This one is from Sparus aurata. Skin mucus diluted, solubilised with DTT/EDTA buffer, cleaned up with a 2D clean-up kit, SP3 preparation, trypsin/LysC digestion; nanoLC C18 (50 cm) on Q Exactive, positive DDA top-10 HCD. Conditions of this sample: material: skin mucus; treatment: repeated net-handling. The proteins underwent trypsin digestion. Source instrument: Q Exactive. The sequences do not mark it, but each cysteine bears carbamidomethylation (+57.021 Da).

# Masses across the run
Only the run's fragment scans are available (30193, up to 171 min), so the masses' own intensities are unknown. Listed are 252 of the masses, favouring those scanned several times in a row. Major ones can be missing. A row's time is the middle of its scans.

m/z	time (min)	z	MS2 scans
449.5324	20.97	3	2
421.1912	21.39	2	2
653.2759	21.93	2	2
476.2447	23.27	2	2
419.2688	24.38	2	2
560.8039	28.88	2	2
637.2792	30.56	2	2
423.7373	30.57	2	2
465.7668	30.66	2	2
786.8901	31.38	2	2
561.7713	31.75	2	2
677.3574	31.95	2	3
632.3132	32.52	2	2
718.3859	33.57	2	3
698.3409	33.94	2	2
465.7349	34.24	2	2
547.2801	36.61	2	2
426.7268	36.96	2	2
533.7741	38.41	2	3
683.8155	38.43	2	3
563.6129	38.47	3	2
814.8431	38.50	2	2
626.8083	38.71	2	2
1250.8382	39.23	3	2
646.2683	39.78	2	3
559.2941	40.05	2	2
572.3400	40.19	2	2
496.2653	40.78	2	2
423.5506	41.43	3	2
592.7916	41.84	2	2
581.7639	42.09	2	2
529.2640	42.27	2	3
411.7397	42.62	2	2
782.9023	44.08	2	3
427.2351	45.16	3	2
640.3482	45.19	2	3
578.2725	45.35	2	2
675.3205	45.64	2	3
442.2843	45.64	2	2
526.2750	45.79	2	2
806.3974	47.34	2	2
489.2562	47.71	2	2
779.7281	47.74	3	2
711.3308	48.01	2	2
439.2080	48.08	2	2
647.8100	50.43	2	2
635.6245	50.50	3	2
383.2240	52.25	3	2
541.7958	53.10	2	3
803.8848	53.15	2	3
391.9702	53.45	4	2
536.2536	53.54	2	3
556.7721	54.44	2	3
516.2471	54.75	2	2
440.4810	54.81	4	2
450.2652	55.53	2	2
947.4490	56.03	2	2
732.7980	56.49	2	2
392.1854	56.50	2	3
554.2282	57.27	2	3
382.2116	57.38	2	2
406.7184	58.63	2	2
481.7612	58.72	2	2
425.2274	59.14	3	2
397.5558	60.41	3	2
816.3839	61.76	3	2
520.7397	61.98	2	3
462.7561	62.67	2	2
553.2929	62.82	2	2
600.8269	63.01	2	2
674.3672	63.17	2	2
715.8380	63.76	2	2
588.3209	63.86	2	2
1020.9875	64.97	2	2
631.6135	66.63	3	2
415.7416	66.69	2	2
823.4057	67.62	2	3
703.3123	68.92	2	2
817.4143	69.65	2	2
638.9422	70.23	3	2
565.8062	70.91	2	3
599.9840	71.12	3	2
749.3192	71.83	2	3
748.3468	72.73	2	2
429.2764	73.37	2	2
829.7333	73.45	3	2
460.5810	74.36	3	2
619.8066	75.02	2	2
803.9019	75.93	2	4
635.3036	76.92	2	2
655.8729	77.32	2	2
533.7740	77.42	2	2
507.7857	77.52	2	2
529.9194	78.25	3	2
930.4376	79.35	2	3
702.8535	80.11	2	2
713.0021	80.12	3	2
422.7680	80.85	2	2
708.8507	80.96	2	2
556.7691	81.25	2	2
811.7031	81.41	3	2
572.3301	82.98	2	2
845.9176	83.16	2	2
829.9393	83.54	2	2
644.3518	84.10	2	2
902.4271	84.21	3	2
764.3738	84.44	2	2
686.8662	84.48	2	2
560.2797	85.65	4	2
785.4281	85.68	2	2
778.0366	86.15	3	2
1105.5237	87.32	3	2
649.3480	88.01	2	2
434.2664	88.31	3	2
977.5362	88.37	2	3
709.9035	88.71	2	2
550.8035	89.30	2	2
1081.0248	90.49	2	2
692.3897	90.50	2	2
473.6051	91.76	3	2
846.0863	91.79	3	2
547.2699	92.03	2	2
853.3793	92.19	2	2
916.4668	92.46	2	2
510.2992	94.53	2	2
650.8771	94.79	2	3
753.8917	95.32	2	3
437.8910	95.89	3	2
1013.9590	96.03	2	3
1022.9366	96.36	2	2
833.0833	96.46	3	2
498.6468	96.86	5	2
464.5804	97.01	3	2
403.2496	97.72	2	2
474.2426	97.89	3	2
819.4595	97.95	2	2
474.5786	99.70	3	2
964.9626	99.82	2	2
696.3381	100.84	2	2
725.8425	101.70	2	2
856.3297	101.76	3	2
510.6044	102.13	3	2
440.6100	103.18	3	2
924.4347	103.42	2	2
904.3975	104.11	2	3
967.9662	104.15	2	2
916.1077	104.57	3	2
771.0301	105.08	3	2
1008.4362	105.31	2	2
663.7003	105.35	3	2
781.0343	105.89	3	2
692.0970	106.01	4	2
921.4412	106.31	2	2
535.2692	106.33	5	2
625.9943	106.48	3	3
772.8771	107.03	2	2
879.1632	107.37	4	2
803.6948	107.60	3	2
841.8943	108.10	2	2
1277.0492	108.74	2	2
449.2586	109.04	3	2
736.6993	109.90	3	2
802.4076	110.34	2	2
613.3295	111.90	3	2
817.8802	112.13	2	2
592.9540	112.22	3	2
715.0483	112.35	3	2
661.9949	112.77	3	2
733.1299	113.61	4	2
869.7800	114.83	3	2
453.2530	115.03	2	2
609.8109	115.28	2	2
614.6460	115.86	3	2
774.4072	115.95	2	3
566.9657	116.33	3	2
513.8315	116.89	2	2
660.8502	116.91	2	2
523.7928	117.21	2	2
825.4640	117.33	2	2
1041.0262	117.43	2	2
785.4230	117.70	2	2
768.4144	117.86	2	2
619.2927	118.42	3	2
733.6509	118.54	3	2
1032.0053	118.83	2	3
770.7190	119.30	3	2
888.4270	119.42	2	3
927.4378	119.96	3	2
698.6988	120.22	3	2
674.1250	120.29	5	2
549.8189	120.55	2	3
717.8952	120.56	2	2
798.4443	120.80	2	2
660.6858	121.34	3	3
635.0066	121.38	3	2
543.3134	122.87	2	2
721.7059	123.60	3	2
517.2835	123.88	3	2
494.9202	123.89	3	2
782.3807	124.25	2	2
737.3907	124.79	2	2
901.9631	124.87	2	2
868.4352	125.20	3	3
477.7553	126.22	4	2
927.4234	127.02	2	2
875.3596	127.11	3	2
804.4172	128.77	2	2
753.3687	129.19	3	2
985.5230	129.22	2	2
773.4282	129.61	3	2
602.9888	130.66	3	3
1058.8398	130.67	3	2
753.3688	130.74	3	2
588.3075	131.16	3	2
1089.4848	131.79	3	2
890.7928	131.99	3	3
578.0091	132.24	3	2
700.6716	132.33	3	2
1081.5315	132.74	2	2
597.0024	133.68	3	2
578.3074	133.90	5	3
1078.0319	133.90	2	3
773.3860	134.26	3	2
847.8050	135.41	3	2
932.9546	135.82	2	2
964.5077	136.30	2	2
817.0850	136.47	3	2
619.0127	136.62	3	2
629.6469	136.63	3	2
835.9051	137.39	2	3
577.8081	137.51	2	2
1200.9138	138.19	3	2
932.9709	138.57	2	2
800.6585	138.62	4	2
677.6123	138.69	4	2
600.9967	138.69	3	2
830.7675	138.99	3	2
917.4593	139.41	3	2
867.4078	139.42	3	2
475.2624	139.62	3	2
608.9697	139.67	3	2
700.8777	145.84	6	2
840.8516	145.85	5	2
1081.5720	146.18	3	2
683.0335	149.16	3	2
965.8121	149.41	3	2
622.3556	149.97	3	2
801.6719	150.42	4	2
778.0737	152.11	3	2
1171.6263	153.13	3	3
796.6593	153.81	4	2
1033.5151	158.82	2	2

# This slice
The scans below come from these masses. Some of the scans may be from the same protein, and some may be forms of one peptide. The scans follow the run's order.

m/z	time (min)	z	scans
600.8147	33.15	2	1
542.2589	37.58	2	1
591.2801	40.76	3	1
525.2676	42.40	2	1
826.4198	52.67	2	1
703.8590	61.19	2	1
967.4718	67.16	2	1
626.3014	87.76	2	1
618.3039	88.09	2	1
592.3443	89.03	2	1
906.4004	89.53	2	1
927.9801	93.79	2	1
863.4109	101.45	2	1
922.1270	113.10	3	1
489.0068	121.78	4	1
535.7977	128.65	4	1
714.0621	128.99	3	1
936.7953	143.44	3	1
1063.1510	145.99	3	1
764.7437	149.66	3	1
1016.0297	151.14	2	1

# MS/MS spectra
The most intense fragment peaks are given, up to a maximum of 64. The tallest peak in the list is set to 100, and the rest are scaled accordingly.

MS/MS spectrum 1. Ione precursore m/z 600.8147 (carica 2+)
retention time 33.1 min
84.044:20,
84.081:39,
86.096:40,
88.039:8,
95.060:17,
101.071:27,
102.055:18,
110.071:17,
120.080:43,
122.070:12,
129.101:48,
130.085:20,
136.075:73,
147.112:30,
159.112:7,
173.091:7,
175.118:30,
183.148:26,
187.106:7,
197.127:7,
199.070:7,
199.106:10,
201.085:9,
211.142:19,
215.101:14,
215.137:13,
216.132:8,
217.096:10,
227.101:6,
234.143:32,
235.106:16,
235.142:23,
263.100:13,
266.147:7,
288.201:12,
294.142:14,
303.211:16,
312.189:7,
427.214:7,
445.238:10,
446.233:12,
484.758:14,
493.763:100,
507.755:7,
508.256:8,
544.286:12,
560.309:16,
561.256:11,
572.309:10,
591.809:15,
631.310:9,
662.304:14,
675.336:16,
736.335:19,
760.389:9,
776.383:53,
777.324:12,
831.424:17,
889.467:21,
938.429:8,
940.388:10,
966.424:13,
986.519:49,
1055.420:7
Candidate peptides:
* [Acetyl]-ATPLTDQEKR - secure
Protein: Alpha-1,4 glucan phosphorylase (PYGL, A0A671WEA0)
Fragment ions: 84.044 = immonium E-H2O | 84.081 = immonium K-NH3 | 86.096 = immonium L/I | 88.039 = immonium D | 101.071 = immonium Q | 102.055 = immonium E | 175.118 = y1+ | 187.106 = a2+ | 215.101 = b2+ | 294.142 = b3-H2O+ | 303.211 = y2+ | 312.189 = TPL internal | 427.214 = PLTD internal | 445.238 = y7++ | 484.758 = y8-H2O++ | 493.763 = y8++ | 544.286 = y9++ | 560.309 = y4+ | 591.809 = precursor-H2O++ | 675.336 = y5+ | 776.383 = y6+ | 889.467 = y7+ | 986.519 = y8+

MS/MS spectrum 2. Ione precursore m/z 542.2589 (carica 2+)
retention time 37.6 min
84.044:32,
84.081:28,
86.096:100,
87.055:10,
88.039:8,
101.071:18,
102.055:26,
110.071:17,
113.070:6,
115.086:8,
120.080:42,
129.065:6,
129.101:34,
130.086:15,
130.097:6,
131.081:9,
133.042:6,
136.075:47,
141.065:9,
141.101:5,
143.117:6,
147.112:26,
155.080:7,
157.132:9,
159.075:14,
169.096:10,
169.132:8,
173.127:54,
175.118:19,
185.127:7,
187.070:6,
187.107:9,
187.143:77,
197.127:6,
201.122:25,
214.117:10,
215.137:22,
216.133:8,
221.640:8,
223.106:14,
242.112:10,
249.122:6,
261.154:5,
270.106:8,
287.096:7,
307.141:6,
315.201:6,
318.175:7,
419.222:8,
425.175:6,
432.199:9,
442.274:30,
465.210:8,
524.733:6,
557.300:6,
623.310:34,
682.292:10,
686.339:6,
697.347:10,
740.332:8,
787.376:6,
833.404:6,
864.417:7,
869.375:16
Candidate peptides:
* TLEFQSACK - secure
Protein: Syntaxin 5A (STX5, A0A671XIR4)
Fragment ions: 84.044 = immonium E-H2O | 84.081 = immonium K-NH3 | 86.096 = immonium L/I | 101.071 = immonium Q | 102.055 = immonium E | 120.080 = immonium F | 129.101 = y1-H2O+ | 130.086 = y1-NH3+ | 133.042 = immonium C(cam) | 147.112 = y1+ | 187.143 = a2+ | 197.127 = b2-H2O+ | 215.137 = b2+ | 307.141 = y2+ | 465.210 = y4+ | 740.332 = y6+ | 869.375 = y7+

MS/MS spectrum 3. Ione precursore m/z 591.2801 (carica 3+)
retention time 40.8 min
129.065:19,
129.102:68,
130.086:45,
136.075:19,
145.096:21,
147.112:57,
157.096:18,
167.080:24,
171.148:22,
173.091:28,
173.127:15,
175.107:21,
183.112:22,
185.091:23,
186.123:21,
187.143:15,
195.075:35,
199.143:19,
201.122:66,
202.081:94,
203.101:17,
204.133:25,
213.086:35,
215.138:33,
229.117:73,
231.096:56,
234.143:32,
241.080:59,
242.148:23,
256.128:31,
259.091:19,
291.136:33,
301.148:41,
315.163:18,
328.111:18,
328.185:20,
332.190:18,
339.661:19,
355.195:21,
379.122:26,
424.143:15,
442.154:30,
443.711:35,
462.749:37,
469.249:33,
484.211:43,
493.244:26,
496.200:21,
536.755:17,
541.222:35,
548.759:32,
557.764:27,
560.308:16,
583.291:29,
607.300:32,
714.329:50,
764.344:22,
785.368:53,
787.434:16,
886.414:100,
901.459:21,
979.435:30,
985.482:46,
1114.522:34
Candidate peptides:
* EESNVVEVTAMNHQGK - secure
Protein: Nucleophosmin/nucleoplasmin, 3 (NPM3, A0A671YLG6)
Fragment ions: 129.102 = y1-H2O+ | 130.086 = y1-NH3+ | 145.096 = TA-CO internal | 147.112 = y1+ | 171.148 = VV-CO internal | 173.091 = TA internal | 173.127 = VT-CO internal | 183.112 = VT-H2O internal | 186.123 = y2-H2O+ | 199.143 = VV internal | 201.122 = VT internal | 202.081 = SN internal | 204.133 = y2+ | 229.117 = VE internal | 231.096 = a2+ | 241.080 = b2-H2O+ | 259.091 = b2+ | 301.148 = SNV internal | 315.163 = y3-NH3+ | 328.111 = b3-H2O+ | 328.185 = VVE internal | 332.190 = y3+ | 442.154 = b4-H2O+ | 443.711 = y8++ | 469.249 = y4+ | 493.244 = y9++ | 541.222 = b5-H2O+ | 548.759 = y10-H2O++ | 557.764 = y10++ | 583.291 = y5+ | 607.300 = y11++ | 714.329 = y6+ | 785.368 = y7+ | 886.414 = b8+ | 985.482 = y9+ | 1114.522 = y10+

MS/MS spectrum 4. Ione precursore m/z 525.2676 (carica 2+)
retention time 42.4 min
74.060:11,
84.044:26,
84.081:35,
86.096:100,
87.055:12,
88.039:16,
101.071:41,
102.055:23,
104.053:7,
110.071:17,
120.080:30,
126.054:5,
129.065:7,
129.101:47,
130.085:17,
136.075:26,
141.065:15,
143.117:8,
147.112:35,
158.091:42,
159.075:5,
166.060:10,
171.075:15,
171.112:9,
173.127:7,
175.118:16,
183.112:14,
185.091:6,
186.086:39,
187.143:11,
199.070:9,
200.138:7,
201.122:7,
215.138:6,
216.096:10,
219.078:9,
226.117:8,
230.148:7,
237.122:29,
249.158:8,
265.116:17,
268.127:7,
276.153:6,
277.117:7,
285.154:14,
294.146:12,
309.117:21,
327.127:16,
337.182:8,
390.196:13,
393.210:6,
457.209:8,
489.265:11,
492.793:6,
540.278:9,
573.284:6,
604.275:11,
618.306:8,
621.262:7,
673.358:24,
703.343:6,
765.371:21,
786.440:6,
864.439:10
Candidate peptides:
* NAVFEVNEK - secure
Protein: Diaphanous related formin 1 (DIAPH1, A0A671UCZ0)
Fragment ions: 84.044 = immonium E-H2O | 84.081 = immonium K-NH3 | 87.055 = a1+ | 102.055 = immonium E | 120.080 = immonium F | 129.101 = y1-H2O+ | 130.085 = y1-NH3+ | 147.112 = y1+ | 158.091 = a2+ | 186.086 = b2+ | 268.127 = b3-NH3+ | 276.153 = y2+ | 285.154 = b3+ | 390.196 = y3+ | 489.265 = y4+ | 618.306 = y5+ | 765.371 = y6+ | 864.439 = y7+

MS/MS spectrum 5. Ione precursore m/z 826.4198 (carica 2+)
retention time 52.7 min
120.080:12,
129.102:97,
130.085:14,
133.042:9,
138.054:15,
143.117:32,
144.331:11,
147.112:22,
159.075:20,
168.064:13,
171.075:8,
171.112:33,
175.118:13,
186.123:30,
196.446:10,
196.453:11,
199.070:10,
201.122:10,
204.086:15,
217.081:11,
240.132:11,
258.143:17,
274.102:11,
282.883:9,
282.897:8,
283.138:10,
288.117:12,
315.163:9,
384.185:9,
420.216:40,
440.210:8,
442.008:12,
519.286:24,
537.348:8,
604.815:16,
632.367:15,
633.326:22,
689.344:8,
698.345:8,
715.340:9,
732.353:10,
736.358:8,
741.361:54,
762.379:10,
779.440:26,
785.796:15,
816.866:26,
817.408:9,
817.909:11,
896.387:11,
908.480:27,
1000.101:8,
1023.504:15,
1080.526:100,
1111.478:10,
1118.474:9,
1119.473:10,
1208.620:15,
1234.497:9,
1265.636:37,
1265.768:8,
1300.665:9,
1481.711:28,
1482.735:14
Candidate peptides:
* AVSEGKGDEFLVGTSR - secure
Protein: Echinoderm microtubule-associated protein-like 4 (LOC115597163, A0A671XS99)
Fragment ions: 120.080 = immonium F | 143.117 = a2+ | 159.075 = GT internal | 171.112 = b2+ | 175.118 = y1+ | 186.123 = GK internal | 199.070 = SE-H2O internal | 217.081 = SE internal | 240.132 = b3-H2O+ | 258.143 = b3+ | 274.102 = SEG internal | 315.163 = EGK internal | 420.216 = y4+ | 519.286 = y5+ | 604.815 = y11++ | 632.367 = y6+ | 633.326 = y12++ | 732.353 = y14-H2O++ | 741.361 = y14++ | 779.440 = y7+ | 817.408 = precursor-H2O++ | 817.909 = precursor-H2O++ isotope | 908.480 = y8+ | 1023.504 = y9+ | 1080.526 = y10+ | 1208.620 = y11+ | 1265.636 = y12+ | 1481.711 = y14+
Further peaks fit a co-eluting peptide: SYKPGQTVTMDCNTCTCISQK (3+, m/z 827.03): 147.112 = y1+ | 736.358 = y6+ | 762.379 = b7+ | 896.387 = y7+ | 1111.478 = y9+

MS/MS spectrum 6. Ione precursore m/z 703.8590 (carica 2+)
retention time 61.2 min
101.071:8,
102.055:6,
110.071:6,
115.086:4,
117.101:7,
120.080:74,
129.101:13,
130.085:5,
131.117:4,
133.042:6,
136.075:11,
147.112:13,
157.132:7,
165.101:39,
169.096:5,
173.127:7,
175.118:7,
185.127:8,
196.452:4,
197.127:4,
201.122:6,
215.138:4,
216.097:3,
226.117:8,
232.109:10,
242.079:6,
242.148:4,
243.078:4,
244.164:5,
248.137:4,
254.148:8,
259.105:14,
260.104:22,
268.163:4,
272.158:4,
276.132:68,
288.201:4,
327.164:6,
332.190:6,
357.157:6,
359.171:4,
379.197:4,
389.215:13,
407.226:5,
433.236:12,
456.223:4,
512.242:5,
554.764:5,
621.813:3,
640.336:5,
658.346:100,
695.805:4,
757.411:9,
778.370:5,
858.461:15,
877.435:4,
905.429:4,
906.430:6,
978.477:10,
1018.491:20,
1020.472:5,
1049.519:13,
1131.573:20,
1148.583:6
Candidate peptides:
* FQLCTVPQTGQK - secure
Protein: Cold shock domain-containing protein E1 (CSDE1, A0A671Y4G4)
Fragment ions: 101.071 = immonium Q | 120.080 = immonium F | 129.101 = y1-H2O+ | 130.085 = y1-NH3+ | 133.042 = immonium C(cam) | 147.112 = y1+ | 173.127 = TV-CO internal | 197.127 = VP internal | 201.122 = TV internal | 226.117 = PQ internal | 242.148 = QL internal | 248.137 = a2+ | 259.105 = b2-NH3+ | 276.132 = b2+ | 327.164 = PQT internal | 332.190 = y3+ | 389.215 = b3+ | 433.236 = y4+ | 512.242 = PQTGQ internal | 640.336 = y6-H2O+ | 658.346 = y6+ | 757.411 = y7+ | 858.461 = y8+ | 1018.491 = y9+ | 1131.573 = y10+
Further peaks fit a co-eluting peptide: VCVATVENGVMTK (2+, m/z 704.35): 260.104 = b2+ | 359.171 = b3+ | 379.197 = y3+ | 778.370 = y7+ | 877.435 = y8+ | 978.477 = y9+ | 1049.519 = y10+ | 1148.583 = y11+

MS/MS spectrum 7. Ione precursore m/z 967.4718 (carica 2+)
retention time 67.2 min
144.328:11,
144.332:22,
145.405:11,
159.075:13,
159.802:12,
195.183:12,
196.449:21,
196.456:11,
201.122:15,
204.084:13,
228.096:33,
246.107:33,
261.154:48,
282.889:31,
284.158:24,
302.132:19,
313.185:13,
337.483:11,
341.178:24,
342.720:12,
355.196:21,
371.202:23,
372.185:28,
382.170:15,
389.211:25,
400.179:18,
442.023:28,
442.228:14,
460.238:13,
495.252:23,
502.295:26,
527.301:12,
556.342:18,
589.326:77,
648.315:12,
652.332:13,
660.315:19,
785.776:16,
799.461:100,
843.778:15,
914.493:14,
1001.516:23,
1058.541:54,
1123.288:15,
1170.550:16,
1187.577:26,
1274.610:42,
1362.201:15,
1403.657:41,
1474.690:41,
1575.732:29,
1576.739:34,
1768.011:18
Candidate peptides:
* SASLTAESEGSDPISIQNK - secure
Protein: Insulin-like growth factor binding protein 7 (igfbp7, A0A671TTS6)
Fragment ions: 159.075 = b2+ | 201.122 = SL internal | 228.096 = b3-H2O+ | 246.107 = b3+ | 261.154 = y2+ | 302.132 = TAE internal | 341.178 = b4-H2O+ | 371.202 = y3-H2O+ | 372.185 = y3-NH3+ | 389.211 = y3+ | 442.228 = b5-H2O+ | 460.238 = b5+ | 502.295 = y4+ | 589.326 = y5+ | 660.315 = b7+ | 799.461 = y7+ | 914.493 = y8+ | 1001.516 = y9+ | 1058.541 = y10+ | 1170.550 = y11-NH3+ | 1187.577 = y11+ | 1274.610 = y12+ | 1403.657 = y13+ | 1474.690 = y14+ | 1575.732 = y15+ | 1576.739 = y15+ isotope

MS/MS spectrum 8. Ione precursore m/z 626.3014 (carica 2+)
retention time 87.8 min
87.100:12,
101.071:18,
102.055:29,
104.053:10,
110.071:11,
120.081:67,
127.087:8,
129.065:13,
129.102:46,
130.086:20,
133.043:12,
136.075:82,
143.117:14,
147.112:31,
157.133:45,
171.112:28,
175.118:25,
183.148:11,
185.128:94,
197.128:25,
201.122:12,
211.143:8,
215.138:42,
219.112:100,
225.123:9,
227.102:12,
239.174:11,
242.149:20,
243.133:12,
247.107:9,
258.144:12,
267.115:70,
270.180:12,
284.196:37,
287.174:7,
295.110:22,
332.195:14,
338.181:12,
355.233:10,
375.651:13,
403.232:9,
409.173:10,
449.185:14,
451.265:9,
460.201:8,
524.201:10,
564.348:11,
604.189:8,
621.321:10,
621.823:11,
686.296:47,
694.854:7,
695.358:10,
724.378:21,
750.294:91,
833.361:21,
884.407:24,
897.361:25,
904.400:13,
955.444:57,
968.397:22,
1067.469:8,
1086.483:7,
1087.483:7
Candidate peptides:
* IAVAFPEDM[Oxidation]DK - secure
Protein: Alpha-1,4 glucan phosphorylase (PYGL, A0A671WEA0)
Fragment ions: 102.055 = immonium E | 104.053 = immonium M | 120.081 = immonium F | 129.102 = y1-H2O+ | 130.086 = y1-NH3+ | 147.112 = y1+ | 157.133 = a2+ | 185.128 = b2+ | 242.149 = AVA internal | 284.196 = b3+ | 355.233 = b4+ | 375.651 = y6++ | 409.173 = y3+ | 449.185 = y7++ | 460.201 = y4-CH4SO+ | 524.201 = y4+ | 604.189 = PEDM[Oxidation]D internal | 686.296 = y6-CH4SO+ | 750.294 = y6+ | 833.361 = y7-CH4SO+ | 897.361 = y7+ | 904.400 = y8-CH4SO+ | 968.397 = y8+ | 1067.469 = y9+
Further peaks fit a co-eluting peptide: YMACCLLYR (2+, m/z 625.28): 175.118 = y1+ | 295.110 = b2+ | 338.181 = y2+ | 451.265 = y3+ | 564.348 = y4+ | 724.378 = y5+ | 884.407 = y6+ | 955.444 = y7+ | 1086.483 = y8+

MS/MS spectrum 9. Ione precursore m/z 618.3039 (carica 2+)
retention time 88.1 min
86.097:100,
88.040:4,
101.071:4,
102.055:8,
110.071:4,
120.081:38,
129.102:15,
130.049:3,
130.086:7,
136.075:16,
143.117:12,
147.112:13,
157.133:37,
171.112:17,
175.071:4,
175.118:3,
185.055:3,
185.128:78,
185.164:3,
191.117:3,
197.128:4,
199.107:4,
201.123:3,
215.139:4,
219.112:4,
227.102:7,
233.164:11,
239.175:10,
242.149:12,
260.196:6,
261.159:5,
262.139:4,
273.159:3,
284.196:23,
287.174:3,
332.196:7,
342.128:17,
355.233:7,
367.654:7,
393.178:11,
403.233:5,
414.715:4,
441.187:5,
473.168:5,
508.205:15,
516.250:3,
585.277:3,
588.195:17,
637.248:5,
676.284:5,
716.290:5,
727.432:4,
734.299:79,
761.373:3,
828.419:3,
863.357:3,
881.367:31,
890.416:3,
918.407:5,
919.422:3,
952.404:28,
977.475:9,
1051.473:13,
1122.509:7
Compared with scan 8, this peptide measures about 15.99 Da lighter. The peaks in common include that scan's b2+, b3+, b4+ and y1+. Moved by the same mass, divided by the ion's charge: that scan's y3+ to 393.178, y4+ to 508.205, y6+ to 734.299, y6++ to 367.654, y7+ to 881.367.
Candidate peptides:
* IAVAFPEDMDK - secure
Protein: Alpha-1,4 glucan phosphorylase (PYGL, A0A671WEA0)
Fragment ions: 86.097 = immonium L/I | 88.040 = immonium D | 102.055 = immonium E | 120.081 = immonium F | 129.102 = y1-H2O+ | 130.086 = y1-NH3+ | 143.117 = AV-CO internal | 147.112 = y1+ | 157.133 = a2+ | 171.112 = AV internal | 185.128 = b2+ | 191.117 = AF-CO internal | 199.107 = PE-CO internal | 219.112 = AF internal | 227.102 = PE internal | 242.149 = AVA internal | 262.139 = y2+ | 284.196 = b3+ | 342.128 = PED internal | 355.233 = b4+ | 367.654 = y6++ | 393.178 = y3+ | 441.187 = y7++ | 473.168 = PEDM internal | 508.205 = y4+ | 588.195 = PEDMD internal | 637.248 = y5+ | 716.290 = y6-H2O+ | 734.299 = y6+ | 863.357 = y7-H2O+ | 881.367 = y7+ | 952.404 = y8+ | 1051.473 = y9+ | 1122.509 = y10+

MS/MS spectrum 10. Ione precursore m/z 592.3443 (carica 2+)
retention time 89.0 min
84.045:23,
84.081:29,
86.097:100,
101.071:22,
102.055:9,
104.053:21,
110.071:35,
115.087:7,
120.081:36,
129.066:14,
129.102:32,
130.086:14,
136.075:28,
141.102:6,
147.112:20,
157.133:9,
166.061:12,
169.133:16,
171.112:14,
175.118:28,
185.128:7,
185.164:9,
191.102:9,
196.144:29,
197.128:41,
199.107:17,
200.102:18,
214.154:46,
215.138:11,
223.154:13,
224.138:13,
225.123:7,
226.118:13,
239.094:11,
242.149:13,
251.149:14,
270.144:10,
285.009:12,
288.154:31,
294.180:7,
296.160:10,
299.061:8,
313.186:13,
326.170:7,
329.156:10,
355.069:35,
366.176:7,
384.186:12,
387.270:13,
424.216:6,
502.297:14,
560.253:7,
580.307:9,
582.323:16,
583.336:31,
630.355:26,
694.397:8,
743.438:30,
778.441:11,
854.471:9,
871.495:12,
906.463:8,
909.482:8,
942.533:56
Candidate peptides:
* QIAQLQDLVR - secure
Protein: Syntaxin 5A (STX5, A0A671XIR4)
Fragment ions: 84.045 = immonium Q-NH3 | 86.097 = immonium L/I | 101.071 = a1+ | 175.118 = y1+ | 214.154 = a2+ | 224.138 = b2-H2O+ | 225.123 = b2-NH3+ | 242.149 = b2+ | 296.160 = b3-NH3+ | 313.186 = b3+ | 387.270 = y3+ | 424.216 = b4-NH3+ | 502.297 = y4+ | 583.336 = precursor-H2O++ | 630.355 = y5+ | 743.438 = y6+ | 854.471 = y7-NH3+ | 871.495 = y7+ | 942.533 = y8+

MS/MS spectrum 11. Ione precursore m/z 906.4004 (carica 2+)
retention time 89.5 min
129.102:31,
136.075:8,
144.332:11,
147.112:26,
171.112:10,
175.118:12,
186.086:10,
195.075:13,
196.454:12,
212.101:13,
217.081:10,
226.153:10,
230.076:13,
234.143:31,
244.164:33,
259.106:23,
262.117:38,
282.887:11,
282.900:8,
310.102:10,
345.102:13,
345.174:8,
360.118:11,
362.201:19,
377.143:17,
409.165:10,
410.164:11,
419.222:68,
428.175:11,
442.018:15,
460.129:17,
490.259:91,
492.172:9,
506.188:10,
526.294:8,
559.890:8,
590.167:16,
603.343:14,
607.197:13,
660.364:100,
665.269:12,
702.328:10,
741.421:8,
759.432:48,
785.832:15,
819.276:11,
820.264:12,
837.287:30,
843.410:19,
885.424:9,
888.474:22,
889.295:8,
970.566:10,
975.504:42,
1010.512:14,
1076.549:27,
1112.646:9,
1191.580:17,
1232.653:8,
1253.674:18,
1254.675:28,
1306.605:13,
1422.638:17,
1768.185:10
Candidate peptides:
* [Acetyl]-SFNDDDTSEVGLAGQSK - secure
Protein: Nucleophosmin/nucleoplasmin, 3 (NPM3, A0A671YLG6)
Fragment ions: 129.102 = y1-H2O+ | 147.112 = y1+ | 171.112 = GL internal | 186.086 = GQ internal | 217.081 = DT internal | 230.076 = ND internal | 234.143 = y2+ | 259.106 = b2-H2O+ | 262.117 = FN internal | 345.102 = NDD internal | 345.174 = y3-NH3+ | 362.201 = y3+ | 377.143 = FND internal | 419.222 = y4+ | 460.129 = NDDD internal | 490.259 = y5+ | 492.172 = FNDD internal | 506.188 = b4+ | 603.343 = y6+ | 660.364 = y7+ | 741.421 = y8-H2O+ | 759.432 = y8+ | 819.276 = b7-H2O+ | 820.264 = b7-NH3+ | 837.287 = b7+ | 888.474 = y9+ | 975.504 = y10+ | 1076.549 = y11+ | 1191.580 = y12+ | 1306.605 = y13+

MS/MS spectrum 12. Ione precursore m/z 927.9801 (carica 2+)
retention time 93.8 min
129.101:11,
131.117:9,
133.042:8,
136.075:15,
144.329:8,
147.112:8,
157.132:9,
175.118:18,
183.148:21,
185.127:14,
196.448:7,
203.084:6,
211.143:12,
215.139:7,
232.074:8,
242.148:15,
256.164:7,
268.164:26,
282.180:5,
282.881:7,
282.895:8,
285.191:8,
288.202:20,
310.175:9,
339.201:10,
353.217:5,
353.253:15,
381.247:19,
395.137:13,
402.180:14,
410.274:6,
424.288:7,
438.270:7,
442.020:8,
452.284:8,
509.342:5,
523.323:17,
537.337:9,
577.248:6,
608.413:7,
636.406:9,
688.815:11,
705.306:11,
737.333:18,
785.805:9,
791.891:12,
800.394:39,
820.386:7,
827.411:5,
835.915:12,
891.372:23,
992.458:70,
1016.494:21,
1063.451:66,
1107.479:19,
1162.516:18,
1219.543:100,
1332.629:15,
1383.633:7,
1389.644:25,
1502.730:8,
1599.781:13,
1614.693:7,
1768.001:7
Candidate peptides:
* ALAPLGIGVATGEQCQNR - secure
Protein: Mitochondrial enolase superfamily member 1 (ENOSF1, A0A671VHM4)
Fragment ions: 133.042 = immonium C(cam) | 157.132 = a2+ | 175.118 = y1+ | 183.148 = PL-CO internal | 185.127 = b2+ | 211.143 = PL internal | 256.164 = b3+ | 268.164 = PLG internal | 282.180 = LAP internal | 339.201 = APLG internal | 353.217 = b4+ | 381.247 = PLGI internal | 438.270 = PLGIG internal | 523.323 = b6+ | 537.337 = PLGIGV internal | 577.248 = y4+ | 608.413 = a7+ | 636.406 = b7+ | 705.306 = y5+ | 800.394 = y15++ | 835.915 = y16++ | 891.372 = y7+ | 1063.451 = y9+ | 1162.516 = y10+ | 1219.543 = y11+ | 1332.629 = y12+ | 1389.644 = y13+ | 1502.730 = y14+ | 1599.781 = y15+
Further peaks fit a co-eluting peptide: LQCAYLDPASPGMGYGR (2+, m/z 928.42): 242.148 = b2+ | 402.180 = b3+ | 737.333 = y7+ | 992.458 = y10+ | 1107.479 = y11+ | 1383.633 = y13+ | 1614.693 = y15+

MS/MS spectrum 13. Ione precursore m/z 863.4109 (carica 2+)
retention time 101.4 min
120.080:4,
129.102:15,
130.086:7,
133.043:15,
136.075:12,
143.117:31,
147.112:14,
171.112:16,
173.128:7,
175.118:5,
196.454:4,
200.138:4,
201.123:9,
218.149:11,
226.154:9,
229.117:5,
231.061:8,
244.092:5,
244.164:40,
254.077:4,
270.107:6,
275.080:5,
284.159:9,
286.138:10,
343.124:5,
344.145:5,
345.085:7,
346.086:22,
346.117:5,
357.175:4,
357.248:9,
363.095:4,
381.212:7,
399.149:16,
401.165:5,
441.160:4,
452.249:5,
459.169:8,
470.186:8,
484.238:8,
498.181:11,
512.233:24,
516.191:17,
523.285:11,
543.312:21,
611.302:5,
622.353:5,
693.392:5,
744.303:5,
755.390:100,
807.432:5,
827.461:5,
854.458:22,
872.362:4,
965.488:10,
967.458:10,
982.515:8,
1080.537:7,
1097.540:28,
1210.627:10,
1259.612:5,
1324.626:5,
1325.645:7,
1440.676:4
Candidate peptides:
* GIDDDLDQVPDGELPK - secure
Protein: SEC23 interacting protein (SEC23IP, A0A671XRP5)
Fragment ions: 129.102 = y1-H2O+ | 130.086 = y1-NH3+ | 143.117 = a2+ | 147.112 = y1+ | 171.112 = b2+ | 201.123 = ID-CO internal | 226.154 = y2-H2O+ | 229.117 = ID internal | 231.061 = DD internal | 244.092 = DQ internal | 244.164 = y2+ | 270.107 = PDG internal | 286.138 = b3+ | 344.145 = IDD internal | 346.086 = DDD internal | 357.175 = LDQ internal | 357.248 = y3+ | 399.149 = PDGE internal | 401.165 = b4+ | 459.169 = IDDD internal | 498.181 = b5-H2O+ | 512.233 = PDGEL internal | 516.191 = b5+ | 543.312 = y5+ | 744.303 = b7+ | 755.390 = y7+ | 854.458 = y8+ | 872.362 = b8+ | 965.488 = y9-NH3+ | 982.515 = y9+ | 1097.540 = y10+ | 1210.627 = y11+ | 1325.645 = y12+ | 1440.676 = y13+

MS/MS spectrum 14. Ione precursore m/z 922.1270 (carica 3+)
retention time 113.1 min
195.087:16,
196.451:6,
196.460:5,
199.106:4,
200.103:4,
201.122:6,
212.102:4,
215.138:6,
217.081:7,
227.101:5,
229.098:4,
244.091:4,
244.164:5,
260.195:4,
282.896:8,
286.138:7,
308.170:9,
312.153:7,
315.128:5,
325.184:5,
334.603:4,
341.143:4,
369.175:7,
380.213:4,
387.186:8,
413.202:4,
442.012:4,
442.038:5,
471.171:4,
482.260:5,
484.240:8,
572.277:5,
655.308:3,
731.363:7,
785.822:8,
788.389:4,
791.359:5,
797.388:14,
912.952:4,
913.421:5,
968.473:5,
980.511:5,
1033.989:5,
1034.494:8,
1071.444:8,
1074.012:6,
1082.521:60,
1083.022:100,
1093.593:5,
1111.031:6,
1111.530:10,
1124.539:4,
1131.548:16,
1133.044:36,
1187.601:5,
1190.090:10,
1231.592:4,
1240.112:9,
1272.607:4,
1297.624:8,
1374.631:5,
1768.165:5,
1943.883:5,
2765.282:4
Candidate peptides:
* AVDTLTPMGEQQREDITSSAQFALR - probable
Protein: Zinc finger RNA-binding protein (ZFR, A0A671VIJ3)
Fragment ions: 286.138 = b3+ | 315.128 = GEQ internal | 369.175 = b4-H2O+ | 387.186 = b4+ | 482.260 = b5-H2O+ | 968.473 = y17++ | 980.511 = y9+ | 1033.989 = y18++ | 1034.494 = y18++ isotope | 1074.012 = y19-NH3++ | 1082.521 = y19++ | 1083.022 = y19++ isotope | 1093.593 = y10+ | 1124.539 = y20-NH3++ | 1133.044 = y20++ | 1231.592 = y22-NH3++ | 1240.112 = y22++ | 1297.624 = y23++

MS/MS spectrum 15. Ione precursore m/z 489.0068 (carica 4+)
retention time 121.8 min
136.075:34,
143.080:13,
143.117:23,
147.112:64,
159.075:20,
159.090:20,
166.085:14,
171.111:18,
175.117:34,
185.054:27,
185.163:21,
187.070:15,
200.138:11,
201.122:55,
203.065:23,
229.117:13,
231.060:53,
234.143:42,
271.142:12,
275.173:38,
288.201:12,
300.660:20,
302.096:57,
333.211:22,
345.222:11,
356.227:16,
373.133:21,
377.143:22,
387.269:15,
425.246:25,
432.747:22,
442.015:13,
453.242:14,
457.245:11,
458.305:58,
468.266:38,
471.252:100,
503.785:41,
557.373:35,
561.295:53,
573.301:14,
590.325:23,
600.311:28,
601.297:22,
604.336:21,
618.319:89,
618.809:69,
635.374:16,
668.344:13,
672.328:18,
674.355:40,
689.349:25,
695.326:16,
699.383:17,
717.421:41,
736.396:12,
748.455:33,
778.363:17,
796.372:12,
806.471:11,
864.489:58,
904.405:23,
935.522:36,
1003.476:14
Candidate peptides:
* KLNDFVDDAAFIRDVSK - secure
Protein: Alpha-1,4 glucan phosphorylase (PYGL, A0A671WEA0)
Fragment ions: 143.080 = AA internal | 147.112 = y1+ | 159.075 = DA-CO internal | 187.070 = DA internal | 203.065 = DD-CO internal | 231.060 = DD internal | 234.143 = y2+ | 300.660 = b5-H2O++ | 302.096 = DDA internal | 333.211 = y3+ | 356.227 = b3+ | 373.133 = DDAA internal | 377.143 = NDF internal | 432.747 = y7++ | 453.242 = b4-H2O+ | 468.266 = y8++ | 471.252 = b4+ | 503.785 = y9++ | 561.295 = y10++ | 590.325 = a5+ | 600.311 = b5-H2O+ | 601.297 = b5-NH3+ | 604.336 = y5+ | 618.319 = b5+ | 618.809 = y11++ | 668.344 = y12++ | 699.383 = b6-H2O+ | 717.421 = y6+ | 864.489 = y7+ | 935.522 = y8+

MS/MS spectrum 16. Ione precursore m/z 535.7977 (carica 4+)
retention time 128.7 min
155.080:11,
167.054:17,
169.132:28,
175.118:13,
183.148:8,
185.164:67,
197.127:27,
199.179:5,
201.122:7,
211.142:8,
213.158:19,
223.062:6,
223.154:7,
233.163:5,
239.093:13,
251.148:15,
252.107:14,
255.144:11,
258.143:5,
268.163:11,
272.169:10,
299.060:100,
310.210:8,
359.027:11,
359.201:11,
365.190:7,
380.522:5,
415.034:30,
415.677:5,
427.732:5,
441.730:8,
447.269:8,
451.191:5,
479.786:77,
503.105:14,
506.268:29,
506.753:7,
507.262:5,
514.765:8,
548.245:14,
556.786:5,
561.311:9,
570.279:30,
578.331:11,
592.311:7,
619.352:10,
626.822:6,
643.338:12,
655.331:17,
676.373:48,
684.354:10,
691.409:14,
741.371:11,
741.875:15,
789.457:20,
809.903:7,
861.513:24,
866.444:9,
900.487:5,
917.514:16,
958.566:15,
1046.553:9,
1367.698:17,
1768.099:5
Candidate peptides:
* VLPVLHNPSHEQIGIFSPR - secure
Protein: Aminopeptidase (erap2, A0A671VS60)
Fragment ions: 175.118 = y1+ | 185.164 = a2+ | 213.158 = b2+ | 255.144 = y2-NH3+ | 272.169 = y2+ | 310.210 = b3+ | 359.201 = y3+ | 365.190 = LHN internal | 447.269 = PVLH internal | 451.191 = PSHE internal | 506.268 = y4+ | 561.311 = PVLHN internal | 592.311 = y10++ | 619.352 = y5+ | 626.822 = y11-H2O++ | 643.338 = y17+++ | 676.373 = y6+ | 684.354 = y12++ | 741.371 = y13++ | 741.875 = y13++ isotope | 789.457 = y7+ | 809.903 = y14++ | 866.444 = y15++ | 900.487 = y8-NH3+ | 917.514 = y8+ | 1046.553 = y9+ | 1367.698 = y12+

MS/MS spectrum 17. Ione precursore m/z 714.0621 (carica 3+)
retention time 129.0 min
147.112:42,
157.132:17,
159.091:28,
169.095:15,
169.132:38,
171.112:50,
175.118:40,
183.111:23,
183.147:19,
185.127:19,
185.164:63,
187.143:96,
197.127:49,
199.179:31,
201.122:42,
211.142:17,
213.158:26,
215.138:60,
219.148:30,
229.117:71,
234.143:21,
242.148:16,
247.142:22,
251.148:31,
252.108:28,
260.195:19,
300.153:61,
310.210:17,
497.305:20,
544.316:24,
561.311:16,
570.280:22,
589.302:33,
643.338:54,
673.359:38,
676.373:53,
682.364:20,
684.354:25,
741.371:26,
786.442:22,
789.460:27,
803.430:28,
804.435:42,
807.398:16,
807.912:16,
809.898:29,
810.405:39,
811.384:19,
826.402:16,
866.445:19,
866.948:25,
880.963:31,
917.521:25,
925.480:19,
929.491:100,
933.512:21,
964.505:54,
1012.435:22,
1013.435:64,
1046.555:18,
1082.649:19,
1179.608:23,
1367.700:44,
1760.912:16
The same neutral mass as scan 16, at another charge and at about the same time. Recurring here: scan 16's y8+, y9+, y12+, y12++, y13++, y14++, y15++ and y17+++.
Candidate peptides:
* VLPVLHNPSHEQIGIFSPR - secure
Protein: Aminopeptidase (erap2, A0A671VS60)
Fragment ions: 175.118 = y1+ | 185.164 = a2+ | 213.158 = b2+ | 310.210 = b3+ | 561.311 = PVLHN internal | 643.338 = y17+++ | 676.373 = y6+ | 684.354 = y12++ | 741.371 = y13++ | 789.460 = y7+ | 809.898 = y14++ | 810.405 = y14++ isotope | 866.445 = y15++ | 866.948 = y15++ isotope | 917.521 = y8+ | 964.505 = y17++ | 1046.555 = y9+ | 1367.700 = y12+

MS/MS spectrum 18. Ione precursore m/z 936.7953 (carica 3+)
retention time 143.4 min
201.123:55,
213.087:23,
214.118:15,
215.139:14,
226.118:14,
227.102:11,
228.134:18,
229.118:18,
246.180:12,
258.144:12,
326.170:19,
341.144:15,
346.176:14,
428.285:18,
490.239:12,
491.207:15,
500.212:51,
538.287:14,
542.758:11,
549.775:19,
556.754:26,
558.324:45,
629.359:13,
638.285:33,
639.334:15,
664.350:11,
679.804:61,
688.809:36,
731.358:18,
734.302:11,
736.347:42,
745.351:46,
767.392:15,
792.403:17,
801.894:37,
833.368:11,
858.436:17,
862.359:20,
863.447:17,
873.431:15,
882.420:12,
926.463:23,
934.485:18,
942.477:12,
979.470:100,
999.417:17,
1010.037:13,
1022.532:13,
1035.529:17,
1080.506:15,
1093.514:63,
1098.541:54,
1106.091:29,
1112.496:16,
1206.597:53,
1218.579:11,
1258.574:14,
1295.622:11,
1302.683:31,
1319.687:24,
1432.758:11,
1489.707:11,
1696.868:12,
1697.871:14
Candidate peptides:
* CKDDELTHIYTLILNPDQTYEVK - secure
Protein: Calreticulin (calr3b, A0A671YW03)
Fragment ions: 201.123 = EV-CO internal | 213.087 = PD internal | 215.139 = LT internal | 228.134 = LN internal | 229.118 = EV internal | 246.180 = y2+ | 341.144 = PDQ internal | 490.239 = y8++ | 491.207 = b8-H2O++ | 500.212 = b8++ | 538.287 = y4+ | 556.754 = b9++ | 638.285 = b10++ | 639.334 = y5+ | 679.804 = b11-H2O++ | 688.809 = b11++ | 734.302 = PDQTYE internal | 736.347 = b12-H2O++ | 745.351 = b12++ | 767.392 = y6+ | 801.894 = b13++ | 858.436 = b14++ | 862.359 = b7+ | 882.420 = y7+ | 979.470 = y8+ | 999.417 = b8+ | 1093.514 = y9+ | 1112.496 = b9+ | 1206.597 = y10+ | 1319.687 = y11+ | 1432.758 = y12+ | 1489.707 = b12+ | 1696.868 = y14+ | 1697.871 = y14+ isotope

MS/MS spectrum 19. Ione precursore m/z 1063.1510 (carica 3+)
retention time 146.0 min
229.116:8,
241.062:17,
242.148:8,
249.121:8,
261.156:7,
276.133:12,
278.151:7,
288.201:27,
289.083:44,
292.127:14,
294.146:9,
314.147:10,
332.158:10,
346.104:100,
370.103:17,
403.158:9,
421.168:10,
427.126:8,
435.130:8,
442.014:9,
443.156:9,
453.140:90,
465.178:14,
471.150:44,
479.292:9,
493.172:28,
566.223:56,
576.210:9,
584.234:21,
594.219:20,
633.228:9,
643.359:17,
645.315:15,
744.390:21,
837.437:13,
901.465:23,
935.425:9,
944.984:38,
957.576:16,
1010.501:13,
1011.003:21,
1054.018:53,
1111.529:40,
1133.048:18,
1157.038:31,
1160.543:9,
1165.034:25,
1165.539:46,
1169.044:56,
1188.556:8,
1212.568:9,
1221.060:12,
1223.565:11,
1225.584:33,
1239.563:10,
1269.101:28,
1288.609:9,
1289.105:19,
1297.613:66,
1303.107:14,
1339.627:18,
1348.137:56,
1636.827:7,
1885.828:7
Candidate peptides:
* [Acetyl]-MDGFTGSLDDSMSGASVSDVNDRLSALELR - secure
Protein: Echinoderm microtubule-associated protein-like 4 (LOC115597163, A0A671XS99)
Fragment ions: 229.116 = LD internal | 249.121 = FT internal | 288.201 = y2+ | 289.083 = b2+ | 346.104 = b3+ | 421.168 = DGFT internal | 465.178 = a4+ | 479.292 = y8++ | 493.172 = b4+ | 566.223 = a5+ | 576.210 = b5-H2O+ | 594.219 = b5+ | 633.228 = b6-H2O+ | 643.359 = y11++ | 744.390 = y13++ | 837.437 = y15++ | 901.465 = y17++ | 944.984 = y18++ | 957.576 = y8+ | 1010.501 = y19++ | 1011.003 = y19++ isotope | 1054.018 = y20++ | 1111.529 = y21++ | 1169.044 = y22++ | 1225.584 = y23++ | 1269.101 = y24++ | 1288.609 = y25-H2O++ | 1289.105 = y25-NH3++ | 1297.613 = y25++ | 1339.627 = y26-NH3++ | 1348.137 = y26++

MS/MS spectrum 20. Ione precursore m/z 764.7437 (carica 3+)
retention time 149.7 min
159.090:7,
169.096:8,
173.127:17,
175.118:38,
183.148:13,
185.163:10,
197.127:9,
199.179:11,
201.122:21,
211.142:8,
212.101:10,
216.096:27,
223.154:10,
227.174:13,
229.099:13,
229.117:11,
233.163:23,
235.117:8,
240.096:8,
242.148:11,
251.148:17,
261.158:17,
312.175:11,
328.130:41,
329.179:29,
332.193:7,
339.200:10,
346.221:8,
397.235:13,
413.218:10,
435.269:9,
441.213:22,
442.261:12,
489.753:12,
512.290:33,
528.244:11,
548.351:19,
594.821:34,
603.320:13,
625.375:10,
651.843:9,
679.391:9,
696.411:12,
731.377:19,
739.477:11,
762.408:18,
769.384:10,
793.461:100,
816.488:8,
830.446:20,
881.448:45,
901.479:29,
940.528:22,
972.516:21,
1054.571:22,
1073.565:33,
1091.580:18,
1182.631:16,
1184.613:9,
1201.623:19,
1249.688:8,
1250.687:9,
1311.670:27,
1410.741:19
Candidate peptides:
* HLLALMSDPLQTAAVQWLER - secure
Protein: Adenylosuccinate lyase (ADSL, A0A671WJR6)
Fragment ions: 159.090 = immonium W | 175.118 = y1+ | 223.154 = a2+ | 242.148 = AAV internal | 251.148 = b2+ | 339.200 = PLQ internal | 346.221 = b3-H2O+ | 435.269 = b4+ | 489.753 = b9++ | 548.351 = b5+ | 603.320 = y4+ | 651.843 = b12-H2O++ | 679.391 = b6+ | 731.377 = y5+ | 830.446 = y6+ | 881.448 = b8+ | 901.479 = y7+ | 972.516 = y8+ | 1073.565 = y9+ | 1091.580 = b10+ | 1201.623 = y10+

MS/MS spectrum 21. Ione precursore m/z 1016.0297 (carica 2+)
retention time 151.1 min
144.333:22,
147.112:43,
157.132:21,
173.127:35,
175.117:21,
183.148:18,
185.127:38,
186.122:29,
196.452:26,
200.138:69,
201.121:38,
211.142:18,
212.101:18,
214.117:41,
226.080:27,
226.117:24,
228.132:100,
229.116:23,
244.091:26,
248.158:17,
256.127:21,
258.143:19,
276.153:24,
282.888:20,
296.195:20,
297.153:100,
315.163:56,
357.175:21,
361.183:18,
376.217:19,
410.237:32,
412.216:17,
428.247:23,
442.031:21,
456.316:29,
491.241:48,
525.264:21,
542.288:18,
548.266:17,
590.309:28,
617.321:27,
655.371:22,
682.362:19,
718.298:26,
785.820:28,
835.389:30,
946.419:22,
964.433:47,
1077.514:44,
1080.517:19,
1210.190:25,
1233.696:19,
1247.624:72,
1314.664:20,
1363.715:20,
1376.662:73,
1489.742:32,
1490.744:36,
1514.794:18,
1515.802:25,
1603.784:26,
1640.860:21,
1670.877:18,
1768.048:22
Candidate peptides:
* NLSLNIEGLIENMVDQTK - secure
Protein: Diaphanous related formin 1 (DIAPH1, A0A671UCZ0)
Fragment ions: 147.112 = y1+ | 173.127 = LS-CO internal | 200.138 = a2+ | 201.121 = LS internal | 226.080 = EN-H2O internal | 228.132 = b2+ | 244.091 = EN internal | 248.158 = y2+ | 297.153 = b3-H2O+ | 315.163 = b3+ | 357.175 = NIE internal | 376.217 = y3+ | 410.237 = b4-H2O+ | 428.247 = b4+ | 491.241 = y4+ | 525.264 = b5-NH3+ | 542.288 = b5+ | 590.309 = y5+ | 655.371 = b6+ | 835.389 = y7+ | 946.419 = y8-H2O+ | 964.433 = y8+ | 1077.514 = y9+ | 1247.624 = y11+ | 1376.662 = y12+ | 1489.742 = y13+ | 1490.744 = y13+ isotope | 1603.784 = y14+

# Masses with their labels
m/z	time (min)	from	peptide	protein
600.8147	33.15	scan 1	[Acetyl]-ATPLTDQEKR	PYGL
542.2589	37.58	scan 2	TLEFQSACK	STX5
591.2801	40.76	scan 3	EESNVVEVTAMNHQGK	NPM3
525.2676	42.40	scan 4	NAVFEVNEK	DIAPH1
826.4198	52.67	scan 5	AVSEGKGDEFLVGTSR	Echinoderm microtubule-associated protein-like 4 (A0A671XS99)
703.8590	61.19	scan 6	FQLCTVPQTGQK	CSDE1
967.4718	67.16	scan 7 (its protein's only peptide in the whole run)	SASLTAESEGSDPISIQNK	igfbp7 (rests on one peptide)
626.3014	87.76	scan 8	IAVAFPEDM[Oxidation]DK	PYGL
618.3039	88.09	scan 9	IAVAFPEDMDK	PYGL
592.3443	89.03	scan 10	QIAQLQDLVR	STX5
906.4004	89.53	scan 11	[Acetyl]-SFNDDDTSEVGLAGQSK	NPM3
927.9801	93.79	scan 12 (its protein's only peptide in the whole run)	ALAPLGIGVATGEQCQNR	ENOSF1 (rests on one peptide)
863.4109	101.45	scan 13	GIDDDLDQVPDGELPK	SEC23IP
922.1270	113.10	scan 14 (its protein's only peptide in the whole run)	AVDTLTPMGEQQREDITSSAQFALR	ZFR (rests on one peptide)
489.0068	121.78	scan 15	KLNDFVDDAAFIRDVSK	PYGL
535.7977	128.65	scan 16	VLPVLHNPSHEQIGIFSPR	erap2
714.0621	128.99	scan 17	VLPVLHNPSHEQIGIFSPR	erap2
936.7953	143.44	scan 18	CKDDELTHIYTLILNPDQTYEVK	calr3b
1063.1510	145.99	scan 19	[Acetyl]-MDGFTGSLDDSMSGASVSDVNDRLSALELR	Echinoderm microtubule-associated protein-like 4 (A0A671XS99)
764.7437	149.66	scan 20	HLLALMSDPLQTAAVQWLER	ADSL
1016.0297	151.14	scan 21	NLSLNIEGLIENMVDQTK	DIAPH1

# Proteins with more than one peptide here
- Scans 1, 8, 9 and 15: 3 peptides of Alpha-1,4 glucan phosphorylase (PYGL, A0A671WEA0). These scans cover residues 2-11, 413-423 and 519-535 of its 853 residues.
- Scans 2 and 10: 2 peptides of Syntaxin 5A (STX5, A0A671XIR4). These scans cover residues 7-15 and 95-104 of its 329 residues.
- Scans 3 and 11: 2 peptides of Nucleophosmin/nucleoplasmin, 3 (NPM3, A0A671YLG6). These scans cover residues 2-18 and 62-77 of its 162 residues.
- Scans 4 and 21: 2 peptides of Diaphanous related formin 1 (DIAPH1, A0A671UCZ0). These scans cover residues 414-431 and 774-782 of its 1177 residues.
- Scans 5 and 19: 2 peptides of Echinoderm microtubule-associated protein-like 4 (LOC115597163, A0A671XS99). These scans cover residues 1-30 and 579-594 of its 997 residues.